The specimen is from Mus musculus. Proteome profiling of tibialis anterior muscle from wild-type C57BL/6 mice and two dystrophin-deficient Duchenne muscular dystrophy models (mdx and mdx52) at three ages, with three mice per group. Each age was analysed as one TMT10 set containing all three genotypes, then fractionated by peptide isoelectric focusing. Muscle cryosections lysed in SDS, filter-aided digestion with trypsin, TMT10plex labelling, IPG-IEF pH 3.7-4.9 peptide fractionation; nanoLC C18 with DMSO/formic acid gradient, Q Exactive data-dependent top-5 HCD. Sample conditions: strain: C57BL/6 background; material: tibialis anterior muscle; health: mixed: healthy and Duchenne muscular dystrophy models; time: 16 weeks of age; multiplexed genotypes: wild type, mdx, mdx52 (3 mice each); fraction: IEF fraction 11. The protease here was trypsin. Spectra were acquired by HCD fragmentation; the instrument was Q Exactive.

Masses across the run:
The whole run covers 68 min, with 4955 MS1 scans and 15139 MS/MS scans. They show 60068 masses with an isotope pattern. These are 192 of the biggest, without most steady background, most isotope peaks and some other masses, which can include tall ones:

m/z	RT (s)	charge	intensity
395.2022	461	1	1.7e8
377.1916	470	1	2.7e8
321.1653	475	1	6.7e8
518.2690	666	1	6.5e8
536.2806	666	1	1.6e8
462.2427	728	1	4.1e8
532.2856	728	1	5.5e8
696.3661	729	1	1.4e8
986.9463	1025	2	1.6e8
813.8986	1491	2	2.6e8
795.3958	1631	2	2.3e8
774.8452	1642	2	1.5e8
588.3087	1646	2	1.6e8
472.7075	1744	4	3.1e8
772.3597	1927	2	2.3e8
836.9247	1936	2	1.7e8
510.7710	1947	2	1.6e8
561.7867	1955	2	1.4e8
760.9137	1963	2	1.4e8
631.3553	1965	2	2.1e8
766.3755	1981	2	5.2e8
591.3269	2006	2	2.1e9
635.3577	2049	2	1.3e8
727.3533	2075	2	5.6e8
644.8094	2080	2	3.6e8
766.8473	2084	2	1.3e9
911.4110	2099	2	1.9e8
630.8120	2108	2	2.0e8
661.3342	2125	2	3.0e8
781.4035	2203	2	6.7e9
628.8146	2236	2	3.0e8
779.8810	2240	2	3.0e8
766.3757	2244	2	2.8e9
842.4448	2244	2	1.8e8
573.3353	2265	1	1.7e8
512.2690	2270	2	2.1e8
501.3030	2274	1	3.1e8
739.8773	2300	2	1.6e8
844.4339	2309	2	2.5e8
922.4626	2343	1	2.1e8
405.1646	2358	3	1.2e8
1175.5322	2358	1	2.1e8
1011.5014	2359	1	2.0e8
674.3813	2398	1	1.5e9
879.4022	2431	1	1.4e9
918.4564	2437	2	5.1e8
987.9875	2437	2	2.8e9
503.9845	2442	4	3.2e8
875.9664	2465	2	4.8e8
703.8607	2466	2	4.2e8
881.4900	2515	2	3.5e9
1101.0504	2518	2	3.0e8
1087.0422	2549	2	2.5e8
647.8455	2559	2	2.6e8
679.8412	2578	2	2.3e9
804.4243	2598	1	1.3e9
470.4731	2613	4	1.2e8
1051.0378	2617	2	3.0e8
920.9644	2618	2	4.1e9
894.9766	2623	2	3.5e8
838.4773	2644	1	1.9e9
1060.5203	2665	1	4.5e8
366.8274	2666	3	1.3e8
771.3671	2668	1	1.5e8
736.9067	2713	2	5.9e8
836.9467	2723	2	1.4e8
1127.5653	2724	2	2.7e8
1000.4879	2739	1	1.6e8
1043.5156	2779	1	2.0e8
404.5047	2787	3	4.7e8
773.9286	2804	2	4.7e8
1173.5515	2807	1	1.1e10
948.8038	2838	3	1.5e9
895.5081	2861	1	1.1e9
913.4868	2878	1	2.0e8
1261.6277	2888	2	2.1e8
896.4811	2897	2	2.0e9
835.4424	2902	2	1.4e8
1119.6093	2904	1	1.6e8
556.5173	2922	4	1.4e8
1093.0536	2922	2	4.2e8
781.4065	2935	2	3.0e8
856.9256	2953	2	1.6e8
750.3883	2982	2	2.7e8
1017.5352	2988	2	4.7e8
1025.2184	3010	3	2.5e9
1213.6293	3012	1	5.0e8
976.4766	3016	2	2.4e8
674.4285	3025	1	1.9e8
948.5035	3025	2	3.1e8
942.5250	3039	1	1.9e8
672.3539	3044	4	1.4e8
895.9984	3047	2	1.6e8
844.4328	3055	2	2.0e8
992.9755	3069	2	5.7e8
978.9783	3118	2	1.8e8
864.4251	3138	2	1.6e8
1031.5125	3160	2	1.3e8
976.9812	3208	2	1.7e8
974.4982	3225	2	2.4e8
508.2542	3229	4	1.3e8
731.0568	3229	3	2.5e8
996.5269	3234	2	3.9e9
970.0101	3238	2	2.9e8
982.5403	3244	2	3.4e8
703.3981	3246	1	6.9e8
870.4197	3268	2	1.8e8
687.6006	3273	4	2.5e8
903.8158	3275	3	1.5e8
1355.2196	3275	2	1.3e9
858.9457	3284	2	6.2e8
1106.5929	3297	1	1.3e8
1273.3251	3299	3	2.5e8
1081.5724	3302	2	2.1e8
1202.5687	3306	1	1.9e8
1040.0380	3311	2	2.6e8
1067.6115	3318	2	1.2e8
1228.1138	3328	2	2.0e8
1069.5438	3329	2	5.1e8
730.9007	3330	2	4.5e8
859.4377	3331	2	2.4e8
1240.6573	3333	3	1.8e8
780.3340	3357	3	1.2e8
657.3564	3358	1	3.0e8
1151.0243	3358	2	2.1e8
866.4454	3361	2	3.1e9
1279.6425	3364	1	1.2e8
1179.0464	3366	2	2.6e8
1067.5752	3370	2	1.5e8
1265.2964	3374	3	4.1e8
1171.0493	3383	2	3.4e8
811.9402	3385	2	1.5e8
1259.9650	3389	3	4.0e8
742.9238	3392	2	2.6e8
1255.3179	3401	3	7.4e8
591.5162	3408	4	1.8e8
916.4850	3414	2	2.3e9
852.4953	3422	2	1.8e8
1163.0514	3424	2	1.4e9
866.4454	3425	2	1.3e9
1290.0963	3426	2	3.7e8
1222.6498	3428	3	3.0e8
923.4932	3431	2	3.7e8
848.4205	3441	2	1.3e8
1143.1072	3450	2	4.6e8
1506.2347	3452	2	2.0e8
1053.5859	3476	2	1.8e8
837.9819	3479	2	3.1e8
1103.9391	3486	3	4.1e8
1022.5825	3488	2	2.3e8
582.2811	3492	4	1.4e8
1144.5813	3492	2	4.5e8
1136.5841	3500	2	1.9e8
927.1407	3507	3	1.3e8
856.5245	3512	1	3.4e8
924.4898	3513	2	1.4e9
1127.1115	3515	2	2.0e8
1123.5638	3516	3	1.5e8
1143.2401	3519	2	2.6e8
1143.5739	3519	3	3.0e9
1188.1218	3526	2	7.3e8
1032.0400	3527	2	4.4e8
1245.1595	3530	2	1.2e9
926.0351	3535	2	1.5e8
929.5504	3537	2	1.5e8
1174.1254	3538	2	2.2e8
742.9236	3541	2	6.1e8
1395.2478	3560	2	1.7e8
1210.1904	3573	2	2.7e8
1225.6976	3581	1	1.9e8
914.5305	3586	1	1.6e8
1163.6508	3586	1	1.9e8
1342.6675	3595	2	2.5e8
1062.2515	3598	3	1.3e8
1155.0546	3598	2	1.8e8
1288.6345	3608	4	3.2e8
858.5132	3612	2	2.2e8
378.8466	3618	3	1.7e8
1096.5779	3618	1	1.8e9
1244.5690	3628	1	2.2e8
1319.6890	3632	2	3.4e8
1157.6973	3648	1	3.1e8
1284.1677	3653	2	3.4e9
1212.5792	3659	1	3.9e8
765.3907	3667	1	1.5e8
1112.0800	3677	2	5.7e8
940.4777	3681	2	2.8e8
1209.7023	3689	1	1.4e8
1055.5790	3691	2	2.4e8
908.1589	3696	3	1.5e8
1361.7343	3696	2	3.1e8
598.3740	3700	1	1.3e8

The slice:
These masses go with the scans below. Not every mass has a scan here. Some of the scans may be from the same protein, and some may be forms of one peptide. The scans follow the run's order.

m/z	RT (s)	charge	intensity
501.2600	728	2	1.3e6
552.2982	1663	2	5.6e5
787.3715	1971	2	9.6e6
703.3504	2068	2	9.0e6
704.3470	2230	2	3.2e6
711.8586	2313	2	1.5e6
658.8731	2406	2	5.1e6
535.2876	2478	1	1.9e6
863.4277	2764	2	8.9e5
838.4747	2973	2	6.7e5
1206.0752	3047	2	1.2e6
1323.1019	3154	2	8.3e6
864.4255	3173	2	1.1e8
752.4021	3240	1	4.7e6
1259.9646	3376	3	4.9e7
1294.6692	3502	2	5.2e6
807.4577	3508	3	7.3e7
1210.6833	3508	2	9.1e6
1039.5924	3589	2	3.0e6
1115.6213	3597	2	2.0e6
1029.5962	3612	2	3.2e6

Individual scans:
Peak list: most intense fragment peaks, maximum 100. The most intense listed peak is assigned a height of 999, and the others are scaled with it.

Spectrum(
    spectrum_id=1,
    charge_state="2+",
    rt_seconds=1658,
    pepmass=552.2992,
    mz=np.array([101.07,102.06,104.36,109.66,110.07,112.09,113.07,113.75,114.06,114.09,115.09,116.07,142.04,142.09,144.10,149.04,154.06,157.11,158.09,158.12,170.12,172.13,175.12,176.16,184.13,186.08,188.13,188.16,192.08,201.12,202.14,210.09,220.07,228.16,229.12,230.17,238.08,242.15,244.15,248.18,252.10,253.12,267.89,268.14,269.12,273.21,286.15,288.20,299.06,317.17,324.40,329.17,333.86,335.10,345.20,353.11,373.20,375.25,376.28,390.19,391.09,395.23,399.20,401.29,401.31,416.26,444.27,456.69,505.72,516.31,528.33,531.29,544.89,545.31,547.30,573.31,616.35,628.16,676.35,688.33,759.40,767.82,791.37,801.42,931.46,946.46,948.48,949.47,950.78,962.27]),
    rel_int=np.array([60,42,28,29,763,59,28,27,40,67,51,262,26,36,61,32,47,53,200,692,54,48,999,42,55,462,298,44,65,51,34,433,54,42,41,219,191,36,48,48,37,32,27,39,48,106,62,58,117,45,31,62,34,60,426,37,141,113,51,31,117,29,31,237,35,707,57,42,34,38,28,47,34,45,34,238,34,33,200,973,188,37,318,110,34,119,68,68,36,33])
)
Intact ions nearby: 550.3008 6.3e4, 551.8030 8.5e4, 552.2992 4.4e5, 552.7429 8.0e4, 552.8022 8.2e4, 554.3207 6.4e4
Best candidate: [TMT6plex]-DVEDLQR - fair, 75%
Annotation: Imm-Q = 101.07, Imm-E = 102.06, Imm-R-NH3 = 112.09, y1-H2O = 157.11, y1-NH3 = 158.09, y1 = 175.12, tag ion = 230.17, y2-NH3 = 286.15, b1 = 345.20, y3 = 416.26, b2 = 444.27, y4 = 531.29, a3 = 545.31, b3 = 573.31, b4 = 688.33, y6 = 759.40, b5 = 801.42

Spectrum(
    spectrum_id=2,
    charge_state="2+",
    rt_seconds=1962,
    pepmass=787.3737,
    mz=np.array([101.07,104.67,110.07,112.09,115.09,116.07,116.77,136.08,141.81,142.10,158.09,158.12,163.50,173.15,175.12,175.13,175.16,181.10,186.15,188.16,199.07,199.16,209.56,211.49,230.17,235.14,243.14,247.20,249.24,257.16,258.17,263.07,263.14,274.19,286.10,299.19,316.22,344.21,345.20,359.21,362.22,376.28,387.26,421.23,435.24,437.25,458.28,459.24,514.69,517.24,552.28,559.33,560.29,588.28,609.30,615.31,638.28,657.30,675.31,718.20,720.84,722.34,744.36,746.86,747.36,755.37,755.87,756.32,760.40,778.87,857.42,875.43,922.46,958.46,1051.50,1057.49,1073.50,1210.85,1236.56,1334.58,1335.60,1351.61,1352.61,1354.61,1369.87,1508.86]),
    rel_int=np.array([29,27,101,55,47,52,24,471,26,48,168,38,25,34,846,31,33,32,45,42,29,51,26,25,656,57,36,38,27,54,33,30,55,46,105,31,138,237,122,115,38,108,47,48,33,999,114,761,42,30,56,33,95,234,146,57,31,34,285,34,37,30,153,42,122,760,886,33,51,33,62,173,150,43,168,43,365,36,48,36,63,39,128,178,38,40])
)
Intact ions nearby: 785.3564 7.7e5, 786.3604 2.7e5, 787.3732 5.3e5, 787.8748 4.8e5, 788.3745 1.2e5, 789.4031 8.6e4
Best candidate: [TMT6plex]-NDESLSM[Oxidation]DYVR - firm, 99%
Annotation: Imm-R-NH3 = 112.09, Imm-Y = 136.08, y1-NH3 = 158.09, y1 = 175.12, tag ion = 230.17, int(YV-CO) = 235.14, y2-NH3 = 257.16, int(M[Oxidation]D) = 263.07, int(YV) = 263.14, y2 = 274.19, a1 = 316.22, b1 = 344.21, y3 = 437.25, b2 = 459.24, y4 = 552.28, a3 = 560.29, b3 = 588.28, b4-H2O = 657.30, b4 = 675.31, y6-CH4SO = 722.34, parent-CH4SO++ = 755.37, parent-CH4SO++ isotope = 755.87, parent-NH3++ = 778.87, b6-H2O = 857.42, b6 = 875.43, y8-CH4SO = 922.46, b7-CH4SO = 958.46, y9-CH4SO = 1051.50, b8-CH4SO = 1073.50, b9-CH4SO = 1236.56

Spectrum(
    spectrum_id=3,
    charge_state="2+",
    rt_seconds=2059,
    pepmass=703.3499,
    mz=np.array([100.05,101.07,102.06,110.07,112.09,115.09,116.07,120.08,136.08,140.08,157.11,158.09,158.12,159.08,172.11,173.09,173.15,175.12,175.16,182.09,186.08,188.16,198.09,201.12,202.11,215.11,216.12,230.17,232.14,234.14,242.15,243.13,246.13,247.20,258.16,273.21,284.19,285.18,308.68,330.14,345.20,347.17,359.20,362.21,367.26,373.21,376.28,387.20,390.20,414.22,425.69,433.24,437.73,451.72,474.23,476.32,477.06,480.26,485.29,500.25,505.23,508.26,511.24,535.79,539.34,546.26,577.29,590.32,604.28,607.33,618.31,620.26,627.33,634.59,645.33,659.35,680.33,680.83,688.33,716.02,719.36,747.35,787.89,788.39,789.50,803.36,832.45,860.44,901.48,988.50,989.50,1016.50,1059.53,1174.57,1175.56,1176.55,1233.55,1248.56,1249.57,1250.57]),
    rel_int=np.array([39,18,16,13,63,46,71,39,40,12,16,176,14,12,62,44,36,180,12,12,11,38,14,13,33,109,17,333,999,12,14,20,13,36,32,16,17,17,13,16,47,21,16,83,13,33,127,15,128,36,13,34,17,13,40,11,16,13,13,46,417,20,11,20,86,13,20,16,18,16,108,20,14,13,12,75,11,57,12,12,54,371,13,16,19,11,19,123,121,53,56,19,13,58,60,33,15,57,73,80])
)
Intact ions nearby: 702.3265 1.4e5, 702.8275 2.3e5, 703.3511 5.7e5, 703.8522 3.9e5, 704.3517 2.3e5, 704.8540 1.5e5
Best candidate: [TMT6plex]-C[Carbamidomethyl]DLEIQAN[Deamidated]GR - firm, 99%
Annotation: Imm-Q = 101.07, Imm-E = 102.06, Imm-R-NH3 = 112.09, y1-H2O = 157.11, y1-NH3 = 158.09, y1 = 175.12, y2-NH3 = 215.11, tag ion = 230.17, y2 = 232.14, int(IQ) = 242.15, int(LE) = 243.13, y3-NH3 = 330.14, y3 = 347.17, a1 = 362.21, b1 = 390.20, b2 = 505.23, y5 = 546.26, a3 = 590.32, b3 = 618.31, y6 = 659.35, a4 = 719.36, b4 = 747.35, y7 = 788.39, a5 = 832.45, b5 = 860.44, y8 = 901.48, b6 = 988.50, b6 isotope = 989.50, y9 = 1016.50, b7 = 1059.53, b8 = 1174.57, b8 isotope = 1175.56

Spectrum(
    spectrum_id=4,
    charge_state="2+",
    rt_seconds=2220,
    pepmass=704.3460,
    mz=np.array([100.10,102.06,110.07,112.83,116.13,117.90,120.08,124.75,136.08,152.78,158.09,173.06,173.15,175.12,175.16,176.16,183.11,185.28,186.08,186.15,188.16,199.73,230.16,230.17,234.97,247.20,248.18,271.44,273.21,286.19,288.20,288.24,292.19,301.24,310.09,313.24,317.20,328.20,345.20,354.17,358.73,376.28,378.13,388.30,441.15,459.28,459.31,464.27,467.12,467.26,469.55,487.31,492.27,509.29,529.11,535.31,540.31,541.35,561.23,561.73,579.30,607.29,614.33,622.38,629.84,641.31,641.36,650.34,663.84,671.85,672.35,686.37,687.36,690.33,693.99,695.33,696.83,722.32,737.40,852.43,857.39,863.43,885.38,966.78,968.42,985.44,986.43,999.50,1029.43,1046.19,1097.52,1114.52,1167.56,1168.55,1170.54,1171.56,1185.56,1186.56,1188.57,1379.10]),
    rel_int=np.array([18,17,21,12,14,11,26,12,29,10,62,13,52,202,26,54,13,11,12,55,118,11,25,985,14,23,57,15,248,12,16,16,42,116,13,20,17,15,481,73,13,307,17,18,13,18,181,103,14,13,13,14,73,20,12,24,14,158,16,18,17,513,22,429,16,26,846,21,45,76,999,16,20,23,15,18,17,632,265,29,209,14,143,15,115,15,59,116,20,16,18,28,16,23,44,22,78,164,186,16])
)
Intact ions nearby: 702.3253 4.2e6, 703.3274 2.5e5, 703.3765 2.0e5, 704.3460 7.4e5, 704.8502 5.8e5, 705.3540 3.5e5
Best candidate: [TMT6plex]-N[Deamidated]FDDYM[Oxidation]K[TMT6plex] - firm, 99%
Annotation: Imm-F = 120.08, Imm-Y = 136.08, tag ion = 230.17, a1 = 317.20, b1 = 345.20, y1 = 376.28, int(FDD) = 378.13, y2-CH4SO = 459.31, a2 = 464.27, b2 = 492.27, a3 = 579.30, b3 = 607.29, y3-CH4SO = 622.38, parent-CH4SO++ = 672.35, y3 = 686.37, b4 = 722.32, y4-CH4SO = 737.40, y5-CH4SO = 852.43, a5 = 857.39, b5 = 885.38, b6-CH4SO = 968.42, y6-CH4SO = 999.50

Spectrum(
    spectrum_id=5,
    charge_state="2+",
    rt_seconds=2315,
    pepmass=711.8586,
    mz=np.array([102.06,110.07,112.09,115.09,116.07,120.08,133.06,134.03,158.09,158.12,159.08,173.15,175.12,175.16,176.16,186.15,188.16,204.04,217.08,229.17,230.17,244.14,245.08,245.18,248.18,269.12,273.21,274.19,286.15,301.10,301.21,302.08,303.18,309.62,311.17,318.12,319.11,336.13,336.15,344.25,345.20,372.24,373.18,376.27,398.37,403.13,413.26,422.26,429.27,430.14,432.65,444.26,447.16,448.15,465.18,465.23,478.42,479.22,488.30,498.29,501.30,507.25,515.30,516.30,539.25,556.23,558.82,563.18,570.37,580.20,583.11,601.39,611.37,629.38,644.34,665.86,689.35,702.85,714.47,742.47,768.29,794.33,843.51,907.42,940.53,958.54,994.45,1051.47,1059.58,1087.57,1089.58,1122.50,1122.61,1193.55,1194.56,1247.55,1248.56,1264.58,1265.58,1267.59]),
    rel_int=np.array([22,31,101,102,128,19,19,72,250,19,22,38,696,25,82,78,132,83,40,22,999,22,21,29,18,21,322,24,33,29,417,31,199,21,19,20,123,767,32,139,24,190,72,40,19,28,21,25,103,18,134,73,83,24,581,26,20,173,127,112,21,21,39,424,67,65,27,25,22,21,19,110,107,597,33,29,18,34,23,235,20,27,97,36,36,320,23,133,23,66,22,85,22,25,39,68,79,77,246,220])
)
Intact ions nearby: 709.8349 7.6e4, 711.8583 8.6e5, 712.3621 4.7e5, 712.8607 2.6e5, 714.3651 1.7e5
Best candidate: [TMT6plex]-AAGSLLTDEC[Carbamidomethyl]R[Deamidated] - good, 90%
Annotation: Imm-E = 102.06, y1-H2O = 158.09, y1-NH3 = 159.08, int(TD) = 217.08, tag ion = 230.17, int(DE) = 245.08, a1 = 273.21, b1 = 301.21, y2-H2O = 318.12, y2-NH3 = 319.11, y2 = 336.13, a2 = 344.25, b2 = 372.24, b3 = 429.27, y3-H2O = 447.16, y3-NH3 = 448.15, y3 = 465.18, a4 = 488.30, b4-H2O = 498.29, b4 = 516.30, y4-NH3 = 563.18, y4 = 580.20, a5 = 601.39, b5-H2O = 611.37, b5 = 629.38, parent-H2O++ = 702.85, a6 = 714.47, b6 = 742.47, y6 = 794.33, b7 = 843.51, y7 = 907.42, b8-H2O = 940.53, b8 = 958.54, y8 = 994.45, y9 = 1051.47, a9 = 1059.58, b9 = 1087.57, y10 = 1122.50

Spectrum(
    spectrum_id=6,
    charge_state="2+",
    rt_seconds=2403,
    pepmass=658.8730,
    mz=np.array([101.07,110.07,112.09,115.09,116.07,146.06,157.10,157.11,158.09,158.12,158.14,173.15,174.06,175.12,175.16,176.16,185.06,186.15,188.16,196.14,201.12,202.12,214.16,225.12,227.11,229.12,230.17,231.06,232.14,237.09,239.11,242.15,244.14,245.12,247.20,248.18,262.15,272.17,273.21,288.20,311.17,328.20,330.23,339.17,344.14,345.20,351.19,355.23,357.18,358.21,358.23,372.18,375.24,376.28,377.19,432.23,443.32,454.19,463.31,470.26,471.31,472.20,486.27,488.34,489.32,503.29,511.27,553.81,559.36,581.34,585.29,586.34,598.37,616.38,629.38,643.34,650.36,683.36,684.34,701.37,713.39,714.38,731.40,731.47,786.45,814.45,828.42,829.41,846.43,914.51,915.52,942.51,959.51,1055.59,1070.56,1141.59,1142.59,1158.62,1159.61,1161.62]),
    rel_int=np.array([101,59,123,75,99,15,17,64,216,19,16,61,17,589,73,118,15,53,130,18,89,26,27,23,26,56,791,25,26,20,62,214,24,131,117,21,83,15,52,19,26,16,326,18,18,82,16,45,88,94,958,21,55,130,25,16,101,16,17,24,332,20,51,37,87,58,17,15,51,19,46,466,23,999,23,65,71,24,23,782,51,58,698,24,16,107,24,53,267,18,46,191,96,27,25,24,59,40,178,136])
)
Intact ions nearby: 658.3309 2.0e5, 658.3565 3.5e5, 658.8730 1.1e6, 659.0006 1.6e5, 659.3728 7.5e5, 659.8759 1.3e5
Best candidate: [TMT6plex]-QIN[Deamidated]DIQLSR - firm, 99%
Annotation: Imm-Q = 101.07, Imm-R-NH3 = 112.09, y1-H2O = 157.11, y1-NH3 = 158.09, y1 = 175.12, int(LS) = 201.12, int(IQ-CO) = 214.16, int(IN[Deamidated]) = 229.12, tag ion = 230.17, int(N[Deamidated]D) = 231.06, int(IQ) = 242.15, y2-H2O = 244.14, y2-NH3 = 245.12, y2 = 262.15, a1 = 330.23, int(IN[Deamidated]D) = 344.14, int(IQL) = 355.23, int(DIQ) = 357.18, y3-NH3 = 358.21, b1 = 358.23, y3 = 375.24, a2 = 443.32, int(DIQL) = 470.26, b2 = 471.31, int(N[Deamidated]DIQ) = 472.20, y4-NH3 = 486.27, y4 = 503.29, b3 = 586.34, y5-H2O = 598.37, y5 = 616.38, parent-NH3++ = 650.36, b4-H2O = 683.36, b4-NH3 = 684.34, b4 = 701.37, y6-H2O = 713.39, y6-NH3 = 714.38, y6 = 731.40, a5 = 786.45, b5 = 814.45, y7-H2O = 828.42, y7-NH3 = 829.41, y7 = 846.43, a6 = 914.51, b6 = 942.51, y8 = 959.51, b7 = 1055.59

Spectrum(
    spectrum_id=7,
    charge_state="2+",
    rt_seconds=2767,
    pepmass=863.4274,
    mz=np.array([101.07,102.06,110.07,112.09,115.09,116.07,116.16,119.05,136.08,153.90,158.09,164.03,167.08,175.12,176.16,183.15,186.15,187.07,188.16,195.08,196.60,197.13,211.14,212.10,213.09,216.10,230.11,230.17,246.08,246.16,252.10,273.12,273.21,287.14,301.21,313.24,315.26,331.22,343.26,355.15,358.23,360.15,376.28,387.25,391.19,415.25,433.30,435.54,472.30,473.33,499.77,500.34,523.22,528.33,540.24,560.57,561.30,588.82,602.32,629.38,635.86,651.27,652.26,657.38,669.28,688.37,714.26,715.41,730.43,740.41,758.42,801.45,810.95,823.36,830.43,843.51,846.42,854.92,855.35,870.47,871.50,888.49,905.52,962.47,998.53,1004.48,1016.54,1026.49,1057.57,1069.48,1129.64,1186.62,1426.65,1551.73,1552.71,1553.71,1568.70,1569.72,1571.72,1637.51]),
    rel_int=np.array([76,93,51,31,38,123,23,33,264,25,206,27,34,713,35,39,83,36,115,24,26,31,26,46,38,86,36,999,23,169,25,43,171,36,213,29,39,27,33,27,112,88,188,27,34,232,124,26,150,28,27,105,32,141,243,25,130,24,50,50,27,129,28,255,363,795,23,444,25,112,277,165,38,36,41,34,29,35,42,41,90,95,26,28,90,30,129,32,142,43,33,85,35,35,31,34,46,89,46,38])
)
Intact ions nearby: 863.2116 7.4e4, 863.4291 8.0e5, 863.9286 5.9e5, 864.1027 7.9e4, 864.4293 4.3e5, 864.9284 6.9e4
Best candidate: [TMT6plex]-AGGIETIAN[Deamidated]EYSDR - firm, 99%
Annotation: Imm-E = 102.06, Imm-R-NH3 = 112.09, Imm-Y = 136.08, y1-NH3 = 158.09, y1 = 175.12, int(AN[Deamidated]) = 187.07, tag ion = 230.17, y2-NH3 = 273.12, a1 = 273.21, b1 = 301.21, b2 = 358.23, y3-NH3 = 360.15, a3 = 387.25, b3 = 415.25, a4 = 500.34, y4-NH3 = 523.22, b4 = 528.33, y4 = 540.24, a5 = 629.38, y5-H2O = 651.27, y5-NH3 = 652.26, b5 = 657.38, y5 = 669.28, a6 = 730.43, b6-H2O = 740.41, b6 = 758.42, a7 = 843.51, y7 = 855.35, b7 = 871.50, b9 = 1057.57, y9 = 1069.48, b10 = 1186.62, b13 = 1551.73

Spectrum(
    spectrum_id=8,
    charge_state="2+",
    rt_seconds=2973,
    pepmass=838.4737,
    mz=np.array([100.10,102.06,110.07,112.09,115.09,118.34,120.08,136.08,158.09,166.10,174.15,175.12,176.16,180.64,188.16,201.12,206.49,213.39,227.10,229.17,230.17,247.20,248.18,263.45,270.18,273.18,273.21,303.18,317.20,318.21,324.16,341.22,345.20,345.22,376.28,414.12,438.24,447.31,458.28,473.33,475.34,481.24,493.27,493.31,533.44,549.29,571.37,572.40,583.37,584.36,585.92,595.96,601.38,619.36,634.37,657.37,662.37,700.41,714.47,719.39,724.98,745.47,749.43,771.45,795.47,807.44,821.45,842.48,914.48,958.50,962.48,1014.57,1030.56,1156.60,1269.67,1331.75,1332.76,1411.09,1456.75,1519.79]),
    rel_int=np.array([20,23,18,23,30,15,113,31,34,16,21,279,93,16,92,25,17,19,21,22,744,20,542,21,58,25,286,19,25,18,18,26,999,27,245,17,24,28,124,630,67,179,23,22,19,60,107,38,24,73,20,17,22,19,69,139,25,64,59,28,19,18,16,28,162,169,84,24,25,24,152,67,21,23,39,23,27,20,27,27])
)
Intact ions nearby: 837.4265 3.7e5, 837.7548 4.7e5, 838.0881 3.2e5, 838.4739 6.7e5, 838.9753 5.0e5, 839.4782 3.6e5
Best candidate: [TMT6plex]-N[Deamidated]FGIGQDIQPK[TMT6plex] - firm, 99%
Annotation: Imm-F = 120.08, tag ion = 230.17, a1 = 317.20, b1 = 345.20, y1 = 376.28, y2 = 473.33, b3 = 549.29, y3-H2O = 583.37, y3-NH3 = 584.36, y3 = 601.38, a4 = 634.37, y10-H2O++ = 657.37, b4 = 662.37, y4 = 714.47, b5 = 719.39, b7 = 962.48, y7 = 1014.57, y10 = 1331.75, y10 isotope = 1332.76

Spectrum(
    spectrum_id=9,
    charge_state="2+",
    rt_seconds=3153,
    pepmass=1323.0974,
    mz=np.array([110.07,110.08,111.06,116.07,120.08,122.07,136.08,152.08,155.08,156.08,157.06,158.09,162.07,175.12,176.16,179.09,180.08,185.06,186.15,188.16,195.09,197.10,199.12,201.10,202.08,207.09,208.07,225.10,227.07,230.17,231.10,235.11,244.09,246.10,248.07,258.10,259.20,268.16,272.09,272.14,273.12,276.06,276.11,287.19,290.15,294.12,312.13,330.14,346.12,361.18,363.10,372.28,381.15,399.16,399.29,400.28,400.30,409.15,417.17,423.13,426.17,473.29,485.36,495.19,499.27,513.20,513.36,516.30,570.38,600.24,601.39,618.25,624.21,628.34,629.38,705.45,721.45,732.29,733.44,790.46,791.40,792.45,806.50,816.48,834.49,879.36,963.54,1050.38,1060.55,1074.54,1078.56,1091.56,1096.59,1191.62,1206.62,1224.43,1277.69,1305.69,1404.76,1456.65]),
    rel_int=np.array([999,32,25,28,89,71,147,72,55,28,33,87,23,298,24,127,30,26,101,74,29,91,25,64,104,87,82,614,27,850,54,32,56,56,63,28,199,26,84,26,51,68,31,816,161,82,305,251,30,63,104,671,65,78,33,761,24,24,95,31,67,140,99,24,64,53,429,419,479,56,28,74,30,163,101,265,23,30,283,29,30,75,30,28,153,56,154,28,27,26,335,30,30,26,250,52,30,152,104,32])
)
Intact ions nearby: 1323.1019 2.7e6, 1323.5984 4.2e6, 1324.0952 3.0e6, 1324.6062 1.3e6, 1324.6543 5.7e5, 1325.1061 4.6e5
Best candidate: [TMT6plex]-GILGYTEDQVVSC[Carbamidomethyl]DFNSNSHSS - firm, 99%
Annotation: Imm-H = 110.07, Imm-F = 120.08, Imm-Y = 136.08, int(SH-CO) = 197.10, int(NS) = 202.08, int(SH-H2O) = 207.09, int(SH) = 225.10, tag ion = 230.17, int(TE) = 231.10, int(DQ) = 244.09, int(SC[Carbamidomethyl]) = 248.07, a1 = 259.20, int(C[Carbamidomethyl]D) = 276.06, b1 = 287.19, y3-H2O = 312.13, y3 = 330.14, int(TED) = 346.12, int(SC[Carbamidomethyl]D) = 363.10, a2 = 372.28, y4-H2O = 399.16, b2 = 400.28, y4 = 417.17, int(C[Carbamidomethyl]DF) = 423.13, int(SNSH) = 426.17, a3 = 485.36, y5-H2O = 513.20, b3 = 513.36, b4 = 570.38, y6-H2O = 600.24, y6 = 618.25, a5 = 705.45, y7 = 732.29, b5 = 733.44, a6 = 806.50, b6-H2O = 816.48, b6 = 834.49, y8 = 879.36, b7 = 963.54, b8-H2O = 1060.55, b8 = 1078.56, b9 = 1206.62, y11-NH3 = 1224.43, a10 = 1277.69, b10 = 1305.69, b11 = 1404.76

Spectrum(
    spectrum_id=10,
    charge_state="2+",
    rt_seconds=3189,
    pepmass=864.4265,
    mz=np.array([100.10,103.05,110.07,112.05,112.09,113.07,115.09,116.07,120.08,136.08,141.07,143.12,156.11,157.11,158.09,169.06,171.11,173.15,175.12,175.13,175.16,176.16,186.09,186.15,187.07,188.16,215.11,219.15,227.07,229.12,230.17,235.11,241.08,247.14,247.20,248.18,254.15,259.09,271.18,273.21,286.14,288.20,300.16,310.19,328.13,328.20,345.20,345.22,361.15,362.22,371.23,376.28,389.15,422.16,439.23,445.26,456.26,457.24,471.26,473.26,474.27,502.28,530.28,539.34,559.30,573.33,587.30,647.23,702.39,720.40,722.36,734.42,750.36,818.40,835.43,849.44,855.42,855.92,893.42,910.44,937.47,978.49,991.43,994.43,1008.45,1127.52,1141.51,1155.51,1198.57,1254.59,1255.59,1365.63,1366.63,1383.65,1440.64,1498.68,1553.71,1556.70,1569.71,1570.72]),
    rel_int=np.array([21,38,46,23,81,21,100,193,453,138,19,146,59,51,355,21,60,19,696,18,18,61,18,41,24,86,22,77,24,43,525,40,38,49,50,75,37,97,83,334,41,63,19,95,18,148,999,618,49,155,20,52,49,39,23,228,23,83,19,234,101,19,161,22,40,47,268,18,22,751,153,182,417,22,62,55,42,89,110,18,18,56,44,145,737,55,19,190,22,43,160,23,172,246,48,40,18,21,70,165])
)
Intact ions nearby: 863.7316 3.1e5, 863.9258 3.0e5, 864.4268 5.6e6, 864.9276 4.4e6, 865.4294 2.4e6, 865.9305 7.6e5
Best candidate: [TMT6plex]-DQGGYE[Methyl]DFVEGLR - good, 90%
Annotation: Imm-R-NH3 = 112.09, Imm-F = 120.08, Imm-Y = 136.08, int(GL-CO) = 143.12, y1-H2O = 157.11, y1-NH3 = 158.09, int(EG-H2O) = 169.06, int(GL) = 171.11, y1 = 175.12, int(QG) = 186.09, int(EG) = 187.07, int(FV-CO) = 219.15, int(VE) = 229.12, tag ion = 230.17, int(E[Methyl]D-H2O) = 241.08, int(FV) = 247.14, int(E[Methyl]D) = 259.09, y2-NH3 = 271.18, int(VEG) = 286.14, y2 = 288.20, int(EGL) = 300.16, y3-NH3 = 328.20, b1 = 345.20, y3 = 345.22, int(YE[Methyl]D) = 422.16, a2 = 445.26, y4-H2O = 456.26, y4-NH3 = 457.24, b2 = 473.26, y4 = 474.27, a3 = 502.28, b3 = 530.28, a4 = 559.30, y5 = 573.33, b4 = 587.30, y6-H2O = 702.39, y6 = 720.40, b5 = 750.36, y7-NH3 = 818.40, y7 = 835.43, parent-H2O++ = 855.42, parent-NH3++ = 855.92, b6 = 893.42, y8 = 978.49, b7 = 1008.45, a8 = 1127.52, b8 = 1155.51, y10 = 1198.57, b9 = 1254.59, y11 = 1255.59, y12-NH3 = 1366.63, b11 = 1440.64

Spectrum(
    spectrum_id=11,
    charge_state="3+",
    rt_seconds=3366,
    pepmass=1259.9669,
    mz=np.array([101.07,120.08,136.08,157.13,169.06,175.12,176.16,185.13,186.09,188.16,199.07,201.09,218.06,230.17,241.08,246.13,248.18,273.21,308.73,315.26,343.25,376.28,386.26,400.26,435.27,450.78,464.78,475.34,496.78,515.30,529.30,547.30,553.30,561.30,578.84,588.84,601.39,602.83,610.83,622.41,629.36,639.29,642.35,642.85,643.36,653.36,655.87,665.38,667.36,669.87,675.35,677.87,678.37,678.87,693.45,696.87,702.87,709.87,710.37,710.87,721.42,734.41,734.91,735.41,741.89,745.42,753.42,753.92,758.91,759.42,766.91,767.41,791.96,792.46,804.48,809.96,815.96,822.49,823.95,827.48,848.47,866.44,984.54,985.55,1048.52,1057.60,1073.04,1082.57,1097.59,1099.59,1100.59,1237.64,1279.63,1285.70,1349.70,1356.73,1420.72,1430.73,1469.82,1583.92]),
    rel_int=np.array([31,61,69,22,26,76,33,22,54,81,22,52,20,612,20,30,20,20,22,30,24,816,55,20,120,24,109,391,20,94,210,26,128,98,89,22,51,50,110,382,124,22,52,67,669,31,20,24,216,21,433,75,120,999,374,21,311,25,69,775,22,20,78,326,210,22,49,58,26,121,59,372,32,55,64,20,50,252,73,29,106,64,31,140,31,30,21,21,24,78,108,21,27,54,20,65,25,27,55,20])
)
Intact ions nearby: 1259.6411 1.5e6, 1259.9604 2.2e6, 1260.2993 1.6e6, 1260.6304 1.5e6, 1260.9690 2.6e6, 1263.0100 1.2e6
Best candidate: [TMT6plex]-M[Oxidation]K[TMT6plex]EEEVEALLAGQEDSN[Deamidated]GC[Carbamidomethyl]INYEAFVK[TMT6plex] - tentative, 50%; alternatively [TMT6plex]-M[Oxidation]K[TMT6plex]EEEVEALLAGQEDSNGC[Carbamidomethyl]IN[Deamidated]YEAFVK[TMT6plex] - speculative, 30%; alternatively [TMT6plex]-M[Oxidation]K[TMT6plex]EEEVEALLAGQEDSNGC[Carbamidomethyl]INYEAFVK[TMT6plex] selected as M+1 - speculative, 10%; alternatively [TMT6plex]-M[Oxidation]K[TMT6plex]EEEVEALLAGQ[Deamidated]EDSNGC[Carbamidomethyl]INYEAFVK[TMT6plex] - speculative, 5%
Annotation, taking the likeliest candidate: Imm-Q = 101.07, Imm-F = 120.08, Imm-Y = 136.08, int(AL-CO) = 157.13, int(AL) = 185.13, int(GQ) = 186.09, int(EA) = 201.09, int(GC[Carbamidomethyl]) = 218.06, tag ion = 230.17, y1 = 376.28, y2 = 475.34, b4++ = 496.78, b5++ = 561.30, b6++ = 610.83, y3 = 622.41, b7++ = 675.35, y9-H2O++ = 677.87, y9-H2O++ isotope = 678.37, y4 = 693.45, b8++ = 710.87, b9-NH3++ = 758.91, b9++ = 767.41, y5-H2O = 804.48, y5 = 822.49, b10++ = 823.95, y6 = 985.55, b5-CH4SO = 1057.60, y7-NH3 = 1082.57, y7 = 1099.59, y21++ = 1279.63, b7-CH4SO = 1285.70, b7 = 1349.70, b8 = 1420.72, b9-CH4SO = 1469.82

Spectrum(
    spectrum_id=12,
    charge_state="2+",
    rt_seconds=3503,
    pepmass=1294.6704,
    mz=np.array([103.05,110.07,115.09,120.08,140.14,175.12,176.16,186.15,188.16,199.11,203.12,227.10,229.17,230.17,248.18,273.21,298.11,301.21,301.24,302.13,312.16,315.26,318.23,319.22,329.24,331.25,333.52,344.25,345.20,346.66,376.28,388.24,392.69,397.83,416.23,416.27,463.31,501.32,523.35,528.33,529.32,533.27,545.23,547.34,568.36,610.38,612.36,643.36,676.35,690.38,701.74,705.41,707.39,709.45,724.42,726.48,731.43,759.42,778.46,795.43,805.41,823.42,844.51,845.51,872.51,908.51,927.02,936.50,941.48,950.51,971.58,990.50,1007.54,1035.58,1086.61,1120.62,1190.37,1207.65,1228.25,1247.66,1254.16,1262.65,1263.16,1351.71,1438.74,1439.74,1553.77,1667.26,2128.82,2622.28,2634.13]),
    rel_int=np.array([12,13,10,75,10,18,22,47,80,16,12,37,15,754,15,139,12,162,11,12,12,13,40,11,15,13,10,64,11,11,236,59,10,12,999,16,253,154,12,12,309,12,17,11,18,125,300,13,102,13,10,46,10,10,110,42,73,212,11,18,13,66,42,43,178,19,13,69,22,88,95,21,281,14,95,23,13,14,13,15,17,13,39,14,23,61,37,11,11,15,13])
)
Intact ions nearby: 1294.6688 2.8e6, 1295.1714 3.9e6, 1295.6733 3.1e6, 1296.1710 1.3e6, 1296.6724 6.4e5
Best candidate: [TMT6plex]-ADIM[Oxidation]FLVDSSGSIGPENFSK[TMT6plex] - firm, 99%
Annotation: Imm-F = 120.08, int(PE-CO) = 199.11, int(PE) = 227.10, tag ion = 230.17, a1 = 273.21, b1 = 301.21, int(VDS) = 302.13, y1 = 376.28, a2 = 388.24, b2 = 416.23, y2 = 463.31, a3 = 501.32, b3 = 529.32, y3 = 610.38, b4-CH4SO = 612.36, b4 = 676.35, y4-NH3 = 707.39, y4 = 724.42, b5-CH4SO = 759.42, a5 = 795.43, b5-H2O = 805.41, b5 = 823.42, b6-CH4SO = 872.51, a6 = 908.51, b6 = 936.50, y6 = 950.51, b7-CH4SO = 971.58, y7-NH3 = 990.50, y7 = 1007.54, b7 = 1035.58, b8-CH4SO = 1086.61, y8 = 1120.62, y9 = 1207.65, y11 = 1351.71, y12 = 1438.74, y13 = 1553.77

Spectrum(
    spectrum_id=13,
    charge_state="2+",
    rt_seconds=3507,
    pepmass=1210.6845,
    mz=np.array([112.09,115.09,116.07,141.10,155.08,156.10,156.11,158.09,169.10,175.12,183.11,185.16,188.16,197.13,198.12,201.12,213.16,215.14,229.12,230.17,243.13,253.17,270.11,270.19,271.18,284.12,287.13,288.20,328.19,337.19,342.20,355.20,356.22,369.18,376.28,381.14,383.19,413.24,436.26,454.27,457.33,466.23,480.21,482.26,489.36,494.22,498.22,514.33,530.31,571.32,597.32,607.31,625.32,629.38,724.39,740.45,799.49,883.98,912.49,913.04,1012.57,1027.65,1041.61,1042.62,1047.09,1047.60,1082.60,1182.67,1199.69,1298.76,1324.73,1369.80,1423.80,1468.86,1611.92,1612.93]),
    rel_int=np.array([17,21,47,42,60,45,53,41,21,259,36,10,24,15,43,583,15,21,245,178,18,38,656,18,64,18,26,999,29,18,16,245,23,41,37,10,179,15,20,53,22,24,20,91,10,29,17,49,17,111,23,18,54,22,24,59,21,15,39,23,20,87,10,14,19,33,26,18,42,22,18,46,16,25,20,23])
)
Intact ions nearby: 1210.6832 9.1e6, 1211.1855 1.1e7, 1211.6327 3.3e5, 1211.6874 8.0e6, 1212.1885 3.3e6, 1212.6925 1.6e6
Best candidate: DIVPGDIVEIAVGDK[TMT6plex]VPADIR - firm, 99%
Annotation: Imm-R-NH3 = 112.09, int(PA-CO) = 141.10, int(PG) = 155.08, y1-NH3 = 158.09, int(PA) = 169.10, y1 = 175.12, int(IV-CO) = 185.16, int(VP) = 197.13, a2 = 201.12, int(IV) = 213.16, int(EI-CO) = 215.14, b2 = 229.12, tag ion = 230.17, int(EI) = 243.13, int(PGD) = 270.11, y2-H2O = 270.19, y2-NH3 = 271.18, int(PAD) = 284.12, y2 = 288.20, b3 = 328.19, int(IVE) = 342.20, int(VPGD) = 369.18, int(PGDI) = 383.19, int(VEIA) = 413.24, a5 = 454.27, int(K[TMT6plex]V) = 457.33, b5 = 482.26, int(GDK[TMT6plex]) = 530.31, y5 = 571.32, int(VGDK[TMT6plex]) = 629.38, y7 = 1027.65, y18++ = 1047.09, y18++ isotope = 1047.60, y9-NH3 = 1182.67, y9 = 1199.69, y10 = 1298.76, y11 = 1369.80, y13 = 1611.92, y13 isotope = 1612.93

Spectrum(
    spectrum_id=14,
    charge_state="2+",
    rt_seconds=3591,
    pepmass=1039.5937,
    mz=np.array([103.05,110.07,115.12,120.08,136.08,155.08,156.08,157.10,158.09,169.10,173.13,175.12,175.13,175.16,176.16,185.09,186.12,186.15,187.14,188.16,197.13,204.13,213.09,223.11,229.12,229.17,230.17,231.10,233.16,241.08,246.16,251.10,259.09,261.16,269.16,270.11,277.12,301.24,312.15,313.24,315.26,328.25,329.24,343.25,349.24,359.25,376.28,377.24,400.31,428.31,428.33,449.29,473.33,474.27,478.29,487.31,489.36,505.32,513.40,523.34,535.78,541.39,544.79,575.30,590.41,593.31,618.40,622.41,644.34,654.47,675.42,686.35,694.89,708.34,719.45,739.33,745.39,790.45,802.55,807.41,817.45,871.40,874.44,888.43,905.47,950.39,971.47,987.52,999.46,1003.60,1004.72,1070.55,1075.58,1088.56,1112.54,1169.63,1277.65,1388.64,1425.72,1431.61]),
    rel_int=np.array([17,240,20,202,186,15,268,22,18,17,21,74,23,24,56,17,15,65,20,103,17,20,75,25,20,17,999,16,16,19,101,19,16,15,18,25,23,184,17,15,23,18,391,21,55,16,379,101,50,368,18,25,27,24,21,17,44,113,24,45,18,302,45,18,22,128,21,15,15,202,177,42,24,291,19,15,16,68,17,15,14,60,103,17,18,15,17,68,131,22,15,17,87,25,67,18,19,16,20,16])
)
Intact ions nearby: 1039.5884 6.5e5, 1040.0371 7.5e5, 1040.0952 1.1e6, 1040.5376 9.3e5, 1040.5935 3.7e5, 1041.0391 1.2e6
Best candidate: [TMT6plex]-VVLLFSDGLDDGIEK[TMT6plex] - firm, 99%
Annotation: Imm-F = 120.08, tag ion = 230.17, a1 = 301.24, b1 = 329.24, y1-NH3 = 359.25, y1 = 376.28, a2 = 400.31, b2 = 428.31, y2-H2O = 487.31, y2 = 505.32, a3 = 513.40, b3 = 541.39, y3 = 618.40, b4 = 654.47, y4 = 675.42, y5 = 790.45, y6 = 905.47, b7 = 1003.60, y8 = 1075.58, y10 = 1277.65

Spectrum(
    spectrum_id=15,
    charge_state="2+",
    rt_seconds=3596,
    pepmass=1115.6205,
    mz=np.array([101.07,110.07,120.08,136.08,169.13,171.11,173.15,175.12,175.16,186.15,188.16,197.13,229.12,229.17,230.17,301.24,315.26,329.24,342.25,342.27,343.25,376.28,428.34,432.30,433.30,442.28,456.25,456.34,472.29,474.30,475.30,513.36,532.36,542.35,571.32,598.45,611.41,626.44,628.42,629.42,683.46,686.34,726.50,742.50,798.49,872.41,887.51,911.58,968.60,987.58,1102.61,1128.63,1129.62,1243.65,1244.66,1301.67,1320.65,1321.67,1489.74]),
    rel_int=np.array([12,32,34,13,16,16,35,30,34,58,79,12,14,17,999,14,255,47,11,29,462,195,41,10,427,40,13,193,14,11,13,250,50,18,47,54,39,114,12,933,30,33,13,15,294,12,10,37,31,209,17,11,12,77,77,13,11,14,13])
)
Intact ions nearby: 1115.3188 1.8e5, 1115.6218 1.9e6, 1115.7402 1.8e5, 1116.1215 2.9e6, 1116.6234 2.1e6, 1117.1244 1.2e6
Best candidate: [TMT6plex]-ILGLGDLGC[Carbamidomethyl]N[Deamidated]GMGIPVGK[TMT6plex] - good, 90%
Annotation: int(PV-CO) = 169.13, int(LG) = 171.11, int(PV) = 197.13, int(DL) = 229.12, tag ion = 230.17, a1 = 315.26, b1 = 343.25, y1 = 376.28, a2 = 428.34, y2 = 433.30, b2 = 456.34, b3 = 513.36, y3 = 532.36, a4 = 598.45, y4-H2O = 611.41, b4 = 626.44, y4 = 629.42, b5 = 683.46, y5 = 742.50, b6 = 798.49, b7 = 911.58, b8 = 968.60, y8 = 987.58, y9 = 1102.61, b9 = 1128.63, b9 isotope = 1129.62, b10 = 1243.65, b10 isotope = 1244.66

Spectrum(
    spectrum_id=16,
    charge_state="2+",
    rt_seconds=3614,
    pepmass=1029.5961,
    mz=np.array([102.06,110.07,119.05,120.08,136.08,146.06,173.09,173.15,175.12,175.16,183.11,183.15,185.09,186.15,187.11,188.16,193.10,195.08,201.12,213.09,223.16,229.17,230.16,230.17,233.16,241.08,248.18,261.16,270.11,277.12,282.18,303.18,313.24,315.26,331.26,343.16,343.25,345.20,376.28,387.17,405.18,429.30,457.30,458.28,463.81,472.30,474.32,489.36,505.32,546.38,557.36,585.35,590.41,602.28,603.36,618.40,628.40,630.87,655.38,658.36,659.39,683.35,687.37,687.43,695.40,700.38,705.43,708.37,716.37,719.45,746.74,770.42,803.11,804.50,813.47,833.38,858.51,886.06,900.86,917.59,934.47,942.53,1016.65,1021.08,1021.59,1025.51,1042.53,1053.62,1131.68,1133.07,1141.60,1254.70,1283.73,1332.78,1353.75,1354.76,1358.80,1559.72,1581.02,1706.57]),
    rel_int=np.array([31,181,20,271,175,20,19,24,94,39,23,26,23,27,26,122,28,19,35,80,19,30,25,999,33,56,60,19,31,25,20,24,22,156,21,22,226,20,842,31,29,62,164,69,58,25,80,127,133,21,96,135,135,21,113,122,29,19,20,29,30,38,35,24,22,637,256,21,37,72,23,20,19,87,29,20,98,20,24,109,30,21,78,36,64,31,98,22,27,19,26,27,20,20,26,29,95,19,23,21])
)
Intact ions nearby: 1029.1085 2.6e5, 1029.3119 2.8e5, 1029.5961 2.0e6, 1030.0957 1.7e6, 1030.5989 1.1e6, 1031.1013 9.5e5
Best candidate: [TMT6plex]-LNQN[Deamidated]LNDVLVSLEK[TMT6plex] - firm, 99%
Annotation: Imm-E = 102.06, int(SL-H2O) = 183.11, int(VS) = 187.11, int(SL) = 201.12, tag ion = 230.17, a1 = 315.26, int(N[Deamidated]LN) = 343.16, b1 = 343.25, y1 = 376.28, a2 = 429.30, b2 = 457.30, y2 = 505.32, a3 = 557.36, b3 = 585.35, y3 = 618.40, b4-NH3 = 683.35, y4-H2O = 687.43, b4 = 700.38, y4 = 705.43, y5 = 804.50, b5 = 813.47, y6 = 917.59, y7 = 1016.65, parent-NH3++ = 1021.08, parent-NH3++ isotope = 1021.59, b7-NH3 = 1025.51, b7 = 1042.53, y8 = 1131.68, b8 = 1141.60, b10 = 1353.75, b10 isotope = 1354.76, y10 = 1358.80

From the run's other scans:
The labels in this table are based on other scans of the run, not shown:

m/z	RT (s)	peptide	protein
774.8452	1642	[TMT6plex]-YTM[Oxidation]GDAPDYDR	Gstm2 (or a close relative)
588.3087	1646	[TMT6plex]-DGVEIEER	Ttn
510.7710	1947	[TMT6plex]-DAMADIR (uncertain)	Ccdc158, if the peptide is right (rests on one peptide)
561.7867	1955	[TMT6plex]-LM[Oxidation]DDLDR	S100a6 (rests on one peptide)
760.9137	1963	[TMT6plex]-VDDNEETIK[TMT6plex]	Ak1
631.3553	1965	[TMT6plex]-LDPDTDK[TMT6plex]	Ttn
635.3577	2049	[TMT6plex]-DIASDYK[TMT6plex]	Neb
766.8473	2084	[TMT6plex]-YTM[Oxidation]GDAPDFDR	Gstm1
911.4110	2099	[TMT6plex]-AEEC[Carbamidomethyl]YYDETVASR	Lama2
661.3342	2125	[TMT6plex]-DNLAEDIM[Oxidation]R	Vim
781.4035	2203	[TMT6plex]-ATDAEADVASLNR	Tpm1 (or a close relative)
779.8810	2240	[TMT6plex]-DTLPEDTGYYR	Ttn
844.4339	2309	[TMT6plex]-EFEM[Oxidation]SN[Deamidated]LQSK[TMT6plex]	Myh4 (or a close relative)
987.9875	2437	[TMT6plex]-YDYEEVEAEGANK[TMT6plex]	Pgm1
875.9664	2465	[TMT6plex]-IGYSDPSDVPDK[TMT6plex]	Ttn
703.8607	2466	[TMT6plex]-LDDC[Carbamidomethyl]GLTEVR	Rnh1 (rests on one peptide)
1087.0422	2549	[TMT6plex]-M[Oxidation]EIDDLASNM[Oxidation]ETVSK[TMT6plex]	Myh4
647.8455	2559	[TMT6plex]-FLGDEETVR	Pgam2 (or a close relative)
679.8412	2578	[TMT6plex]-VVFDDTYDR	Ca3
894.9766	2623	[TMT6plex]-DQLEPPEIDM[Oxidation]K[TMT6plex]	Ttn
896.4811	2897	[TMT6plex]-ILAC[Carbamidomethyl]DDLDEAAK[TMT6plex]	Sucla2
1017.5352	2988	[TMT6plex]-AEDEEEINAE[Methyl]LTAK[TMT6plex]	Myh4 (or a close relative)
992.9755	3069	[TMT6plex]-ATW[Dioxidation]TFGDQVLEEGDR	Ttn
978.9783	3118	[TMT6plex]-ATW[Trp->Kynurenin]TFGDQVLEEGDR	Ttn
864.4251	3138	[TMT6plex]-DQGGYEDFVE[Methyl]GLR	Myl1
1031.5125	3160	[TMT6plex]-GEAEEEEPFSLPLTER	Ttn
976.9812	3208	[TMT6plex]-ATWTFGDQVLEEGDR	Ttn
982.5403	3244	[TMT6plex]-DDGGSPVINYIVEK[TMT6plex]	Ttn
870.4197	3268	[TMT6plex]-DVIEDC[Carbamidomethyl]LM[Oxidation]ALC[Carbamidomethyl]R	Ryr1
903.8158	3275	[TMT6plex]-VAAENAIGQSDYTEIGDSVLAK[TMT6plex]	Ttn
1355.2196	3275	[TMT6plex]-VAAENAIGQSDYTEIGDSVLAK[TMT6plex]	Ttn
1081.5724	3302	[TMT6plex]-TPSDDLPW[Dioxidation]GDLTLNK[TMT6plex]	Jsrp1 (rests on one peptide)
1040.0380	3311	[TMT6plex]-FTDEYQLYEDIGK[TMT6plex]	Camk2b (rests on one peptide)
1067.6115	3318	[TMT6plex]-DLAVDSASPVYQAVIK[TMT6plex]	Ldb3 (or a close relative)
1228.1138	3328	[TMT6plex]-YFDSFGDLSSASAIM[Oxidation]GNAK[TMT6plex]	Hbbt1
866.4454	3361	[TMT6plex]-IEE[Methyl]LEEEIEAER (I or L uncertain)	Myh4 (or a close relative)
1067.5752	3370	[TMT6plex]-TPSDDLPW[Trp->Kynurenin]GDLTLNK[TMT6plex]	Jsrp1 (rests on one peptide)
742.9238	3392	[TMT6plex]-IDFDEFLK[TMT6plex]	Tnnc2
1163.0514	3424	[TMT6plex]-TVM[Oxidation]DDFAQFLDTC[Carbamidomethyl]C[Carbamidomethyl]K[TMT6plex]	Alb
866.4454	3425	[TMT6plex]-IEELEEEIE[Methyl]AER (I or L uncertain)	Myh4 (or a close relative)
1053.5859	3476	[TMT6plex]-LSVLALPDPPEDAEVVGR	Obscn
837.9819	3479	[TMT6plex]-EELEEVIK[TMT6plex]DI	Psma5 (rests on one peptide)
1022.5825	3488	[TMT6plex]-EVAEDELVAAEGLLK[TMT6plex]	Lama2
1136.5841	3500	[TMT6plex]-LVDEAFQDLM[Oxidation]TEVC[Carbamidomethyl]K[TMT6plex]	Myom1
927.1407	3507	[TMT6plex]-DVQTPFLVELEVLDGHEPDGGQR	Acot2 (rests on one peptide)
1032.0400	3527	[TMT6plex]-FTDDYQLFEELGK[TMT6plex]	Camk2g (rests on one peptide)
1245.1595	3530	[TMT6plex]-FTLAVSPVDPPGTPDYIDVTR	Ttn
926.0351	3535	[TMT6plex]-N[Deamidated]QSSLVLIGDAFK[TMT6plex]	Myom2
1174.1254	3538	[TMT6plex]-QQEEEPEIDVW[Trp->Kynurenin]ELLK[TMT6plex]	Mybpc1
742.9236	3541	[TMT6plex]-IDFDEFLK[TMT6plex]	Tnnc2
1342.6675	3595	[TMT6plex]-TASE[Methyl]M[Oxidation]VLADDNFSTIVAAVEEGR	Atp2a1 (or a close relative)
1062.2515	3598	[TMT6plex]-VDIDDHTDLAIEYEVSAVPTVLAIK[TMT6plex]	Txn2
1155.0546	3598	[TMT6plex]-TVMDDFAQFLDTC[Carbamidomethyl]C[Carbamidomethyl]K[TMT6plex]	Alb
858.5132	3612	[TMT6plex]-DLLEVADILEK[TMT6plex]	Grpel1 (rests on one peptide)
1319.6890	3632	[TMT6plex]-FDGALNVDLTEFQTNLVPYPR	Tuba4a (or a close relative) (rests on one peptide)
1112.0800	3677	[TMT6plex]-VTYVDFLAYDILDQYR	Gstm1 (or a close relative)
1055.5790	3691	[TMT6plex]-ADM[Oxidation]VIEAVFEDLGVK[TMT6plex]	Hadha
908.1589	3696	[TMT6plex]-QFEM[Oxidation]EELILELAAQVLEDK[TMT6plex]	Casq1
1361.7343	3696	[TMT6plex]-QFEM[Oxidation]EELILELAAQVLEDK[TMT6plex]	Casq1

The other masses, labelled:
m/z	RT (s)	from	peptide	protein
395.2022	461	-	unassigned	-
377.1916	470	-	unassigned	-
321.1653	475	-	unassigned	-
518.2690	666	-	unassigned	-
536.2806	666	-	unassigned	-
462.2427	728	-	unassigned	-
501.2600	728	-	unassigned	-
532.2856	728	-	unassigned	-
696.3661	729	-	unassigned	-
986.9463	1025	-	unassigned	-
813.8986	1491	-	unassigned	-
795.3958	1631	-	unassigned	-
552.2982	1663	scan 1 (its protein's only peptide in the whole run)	[TMT6plex]-DVEDLQR (uncertain)	Nfe2l1, if the peptide is right (rests on one peptide)
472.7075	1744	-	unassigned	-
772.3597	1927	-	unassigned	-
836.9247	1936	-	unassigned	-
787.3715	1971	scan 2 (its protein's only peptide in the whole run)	[TMT6plex]-NDESLSM[Oxidation]DYVR	Vps13a (rests on one peptide)
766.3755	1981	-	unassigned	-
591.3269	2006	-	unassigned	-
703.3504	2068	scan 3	[TMT6plex]-C[Carbamidomethyl]DLEIQAN[Deamidated]GR	Tgm2
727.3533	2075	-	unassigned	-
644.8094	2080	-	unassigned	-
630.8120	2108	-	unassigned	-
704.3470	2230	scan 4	[TMT6plex]-N[Deamidated]FDDYM[Oxidation]K[TMT6plex]	Fabp4 (or a close relative)
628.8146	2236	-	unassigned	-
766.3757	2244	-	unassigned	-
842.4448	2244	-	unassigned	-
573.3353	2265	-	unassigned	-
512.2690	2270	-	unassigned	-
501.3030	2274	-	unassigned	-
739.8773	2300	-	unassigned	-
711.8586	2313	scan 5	[TMT6plex]-AAGSLLTDEC[Carbamidomethyl]R[Deamidated]	Macrod1
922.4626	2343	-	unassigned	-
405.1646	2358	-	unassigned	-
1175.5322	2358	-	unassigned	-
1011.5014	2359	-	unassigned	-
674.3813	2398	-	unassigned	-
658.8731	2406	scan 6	[TMT6plex]-QIN[Deamidated]DIQLSR	Eif3i
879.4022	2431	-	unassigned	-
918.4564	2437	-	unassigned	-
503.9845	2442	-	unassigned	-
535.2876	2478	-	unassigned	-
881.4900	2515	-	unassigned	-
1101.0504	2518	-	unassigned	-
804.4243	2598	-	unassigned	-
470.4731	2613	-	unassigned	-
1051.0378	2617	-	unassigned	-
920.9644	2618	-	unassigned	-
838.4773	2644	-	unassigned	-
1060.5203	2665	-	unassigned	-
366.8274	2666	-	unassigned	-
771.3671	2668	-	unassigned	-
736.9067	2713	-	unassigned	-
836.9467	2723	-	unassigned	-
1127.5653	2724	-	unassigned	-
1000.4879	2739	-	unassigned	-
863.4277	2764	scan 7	[TMT6plex]-AGGIETIAN[Deamidated]EYSDR	Hspa4
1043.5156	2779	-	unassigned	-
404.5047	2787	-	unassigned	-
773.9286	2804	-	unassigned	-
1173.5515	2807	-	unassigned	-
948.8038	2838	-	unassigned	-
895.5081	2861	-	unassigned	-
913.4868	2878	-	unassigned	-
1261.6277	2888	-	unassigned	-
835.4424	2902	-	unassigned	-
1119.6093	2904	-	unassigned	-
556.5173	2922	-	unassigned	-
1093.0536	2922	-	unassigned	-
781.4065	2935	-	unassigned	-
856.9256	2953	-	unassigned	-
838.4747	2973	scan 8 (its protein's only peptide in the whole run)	[TMT6plex]-N[Deamidated]FGIGQDIQPK[TMT6plex]	Rpl7a (rests on one peptide)
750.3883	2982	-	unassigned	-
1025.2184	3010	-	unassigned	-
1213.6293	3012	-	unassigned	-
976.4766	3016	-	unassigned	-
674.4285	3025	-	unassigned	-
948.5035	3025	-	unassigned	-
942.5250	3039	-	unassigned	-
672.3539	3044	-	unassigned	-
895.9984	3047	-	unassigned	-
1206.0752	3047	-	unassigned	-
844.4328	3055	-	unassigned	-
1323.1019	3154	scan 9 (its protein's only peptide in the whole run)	[TMT6plex]-GILGYTEDQVVSC[Carbamidomethyl]DFNSNSHSS	Gapdh (rests on one peptide)
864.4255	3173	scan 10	[TMT6plex]-DQGGYE[Methyl]DFVEGLR	Myl1
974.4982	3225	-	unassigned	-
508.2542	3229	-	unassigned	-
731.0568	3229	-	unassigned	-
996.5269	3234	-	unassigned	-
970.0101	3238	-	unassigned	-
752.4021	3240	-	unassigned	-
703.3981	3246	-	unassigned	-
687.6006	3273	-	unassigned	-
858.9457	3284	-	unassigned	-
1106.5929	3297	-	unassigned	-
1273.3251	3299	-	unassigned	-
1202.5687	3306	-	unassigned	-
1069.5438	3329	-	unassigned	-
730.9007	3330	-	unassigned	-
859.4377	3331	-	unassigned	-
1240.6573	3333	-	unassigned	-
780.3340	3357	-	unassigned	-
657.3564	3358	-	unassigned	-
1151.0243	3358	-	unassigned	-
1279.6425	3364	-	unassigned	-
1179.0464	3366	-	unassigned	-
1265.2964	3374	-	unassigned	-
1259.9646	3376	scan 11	[TMT6plex]-M[Oxidation]K[TMT6plex]EEEVEALLAGQEDSN[Deamidated]GC[Carbamidomethyl]INYEAFVK[TMT6plex] (modification uncertain)	Myl1
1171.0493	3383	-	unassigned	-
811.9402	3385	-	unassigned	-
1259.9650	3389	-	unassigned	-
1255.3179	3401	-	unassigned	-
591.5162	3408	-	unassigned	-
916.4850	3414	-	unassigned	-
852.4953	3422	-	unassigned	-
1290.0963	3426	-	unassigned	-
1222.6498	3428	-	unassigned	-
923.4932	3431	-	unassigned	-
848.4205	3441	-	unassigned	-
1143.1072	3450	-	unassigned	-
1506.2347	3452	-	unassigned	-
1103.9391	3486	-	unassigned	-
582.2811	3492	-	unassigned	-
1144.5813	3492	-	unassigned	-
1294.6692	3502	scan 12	[TMT6plex]-ADIM[Oxidation]FLVDSSGSIGPENFSK[TMT6plex]	Col6a6
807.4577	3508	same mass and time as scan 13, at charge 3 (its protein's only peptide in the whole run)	DIVPGDIVEIAVGDK[TMT6plex]VPADIR	Atp2a2 (rests on one peptide)
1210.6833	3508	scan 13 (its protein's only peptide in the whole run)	DIVPGDIVEIAVGDK[TMT6plex]VPADIR	Atp2a2 (rests on one peptide)
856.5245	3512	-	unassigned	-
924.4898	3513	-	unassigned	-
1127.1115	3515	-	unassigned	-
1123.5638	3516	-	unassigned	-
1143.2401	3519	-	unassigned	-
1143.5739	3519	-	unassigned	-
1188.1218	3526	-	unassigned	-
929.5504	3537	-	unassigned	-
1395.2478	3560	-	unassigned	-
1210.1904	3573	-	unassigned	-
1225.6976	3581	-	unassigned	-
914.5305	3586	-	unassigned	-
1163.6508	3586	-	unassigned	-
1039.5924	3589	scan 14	[TMT6plex]-VVLLFSDGLDDGIEK[TMT6plex]	Col6a6
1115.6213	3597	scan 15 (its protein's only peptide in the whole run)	[TMT6plex]-ILGLGDLGC[Carbamidomethyl]N[Deamidated]GMGIPVGK[TMT6plex]	Me1 (rests on one peptide)
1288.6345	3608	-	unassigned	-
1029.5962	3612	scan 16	[TMT6plex]-LNQN[Deamidated]LNDVLVSLEK[TMT6plex]	Bin1
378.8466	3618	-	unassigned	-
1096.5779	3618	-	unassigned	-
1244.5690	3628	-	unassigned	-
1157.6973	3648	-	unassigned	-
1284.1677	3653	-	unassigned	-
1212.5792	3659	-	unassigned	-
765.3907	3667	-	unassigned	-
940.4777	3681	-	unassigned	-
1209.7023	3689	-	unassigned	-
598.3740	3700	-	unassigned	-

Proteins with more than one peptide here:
- Scans 10 and 11: 2 peptides of Myosin light chain 1/3, skeletal muscle isoform (Myl1, P05977). These scans cover residues 119-131 and 157-183 of its 188 residues.
- Scans 12 and 14: 2 peptides of Collagen alpha-6(VI) chain (Col6a6, Q8C6K9). These scans cover residues 620-639 and 1297-1311 of its 2265 residues.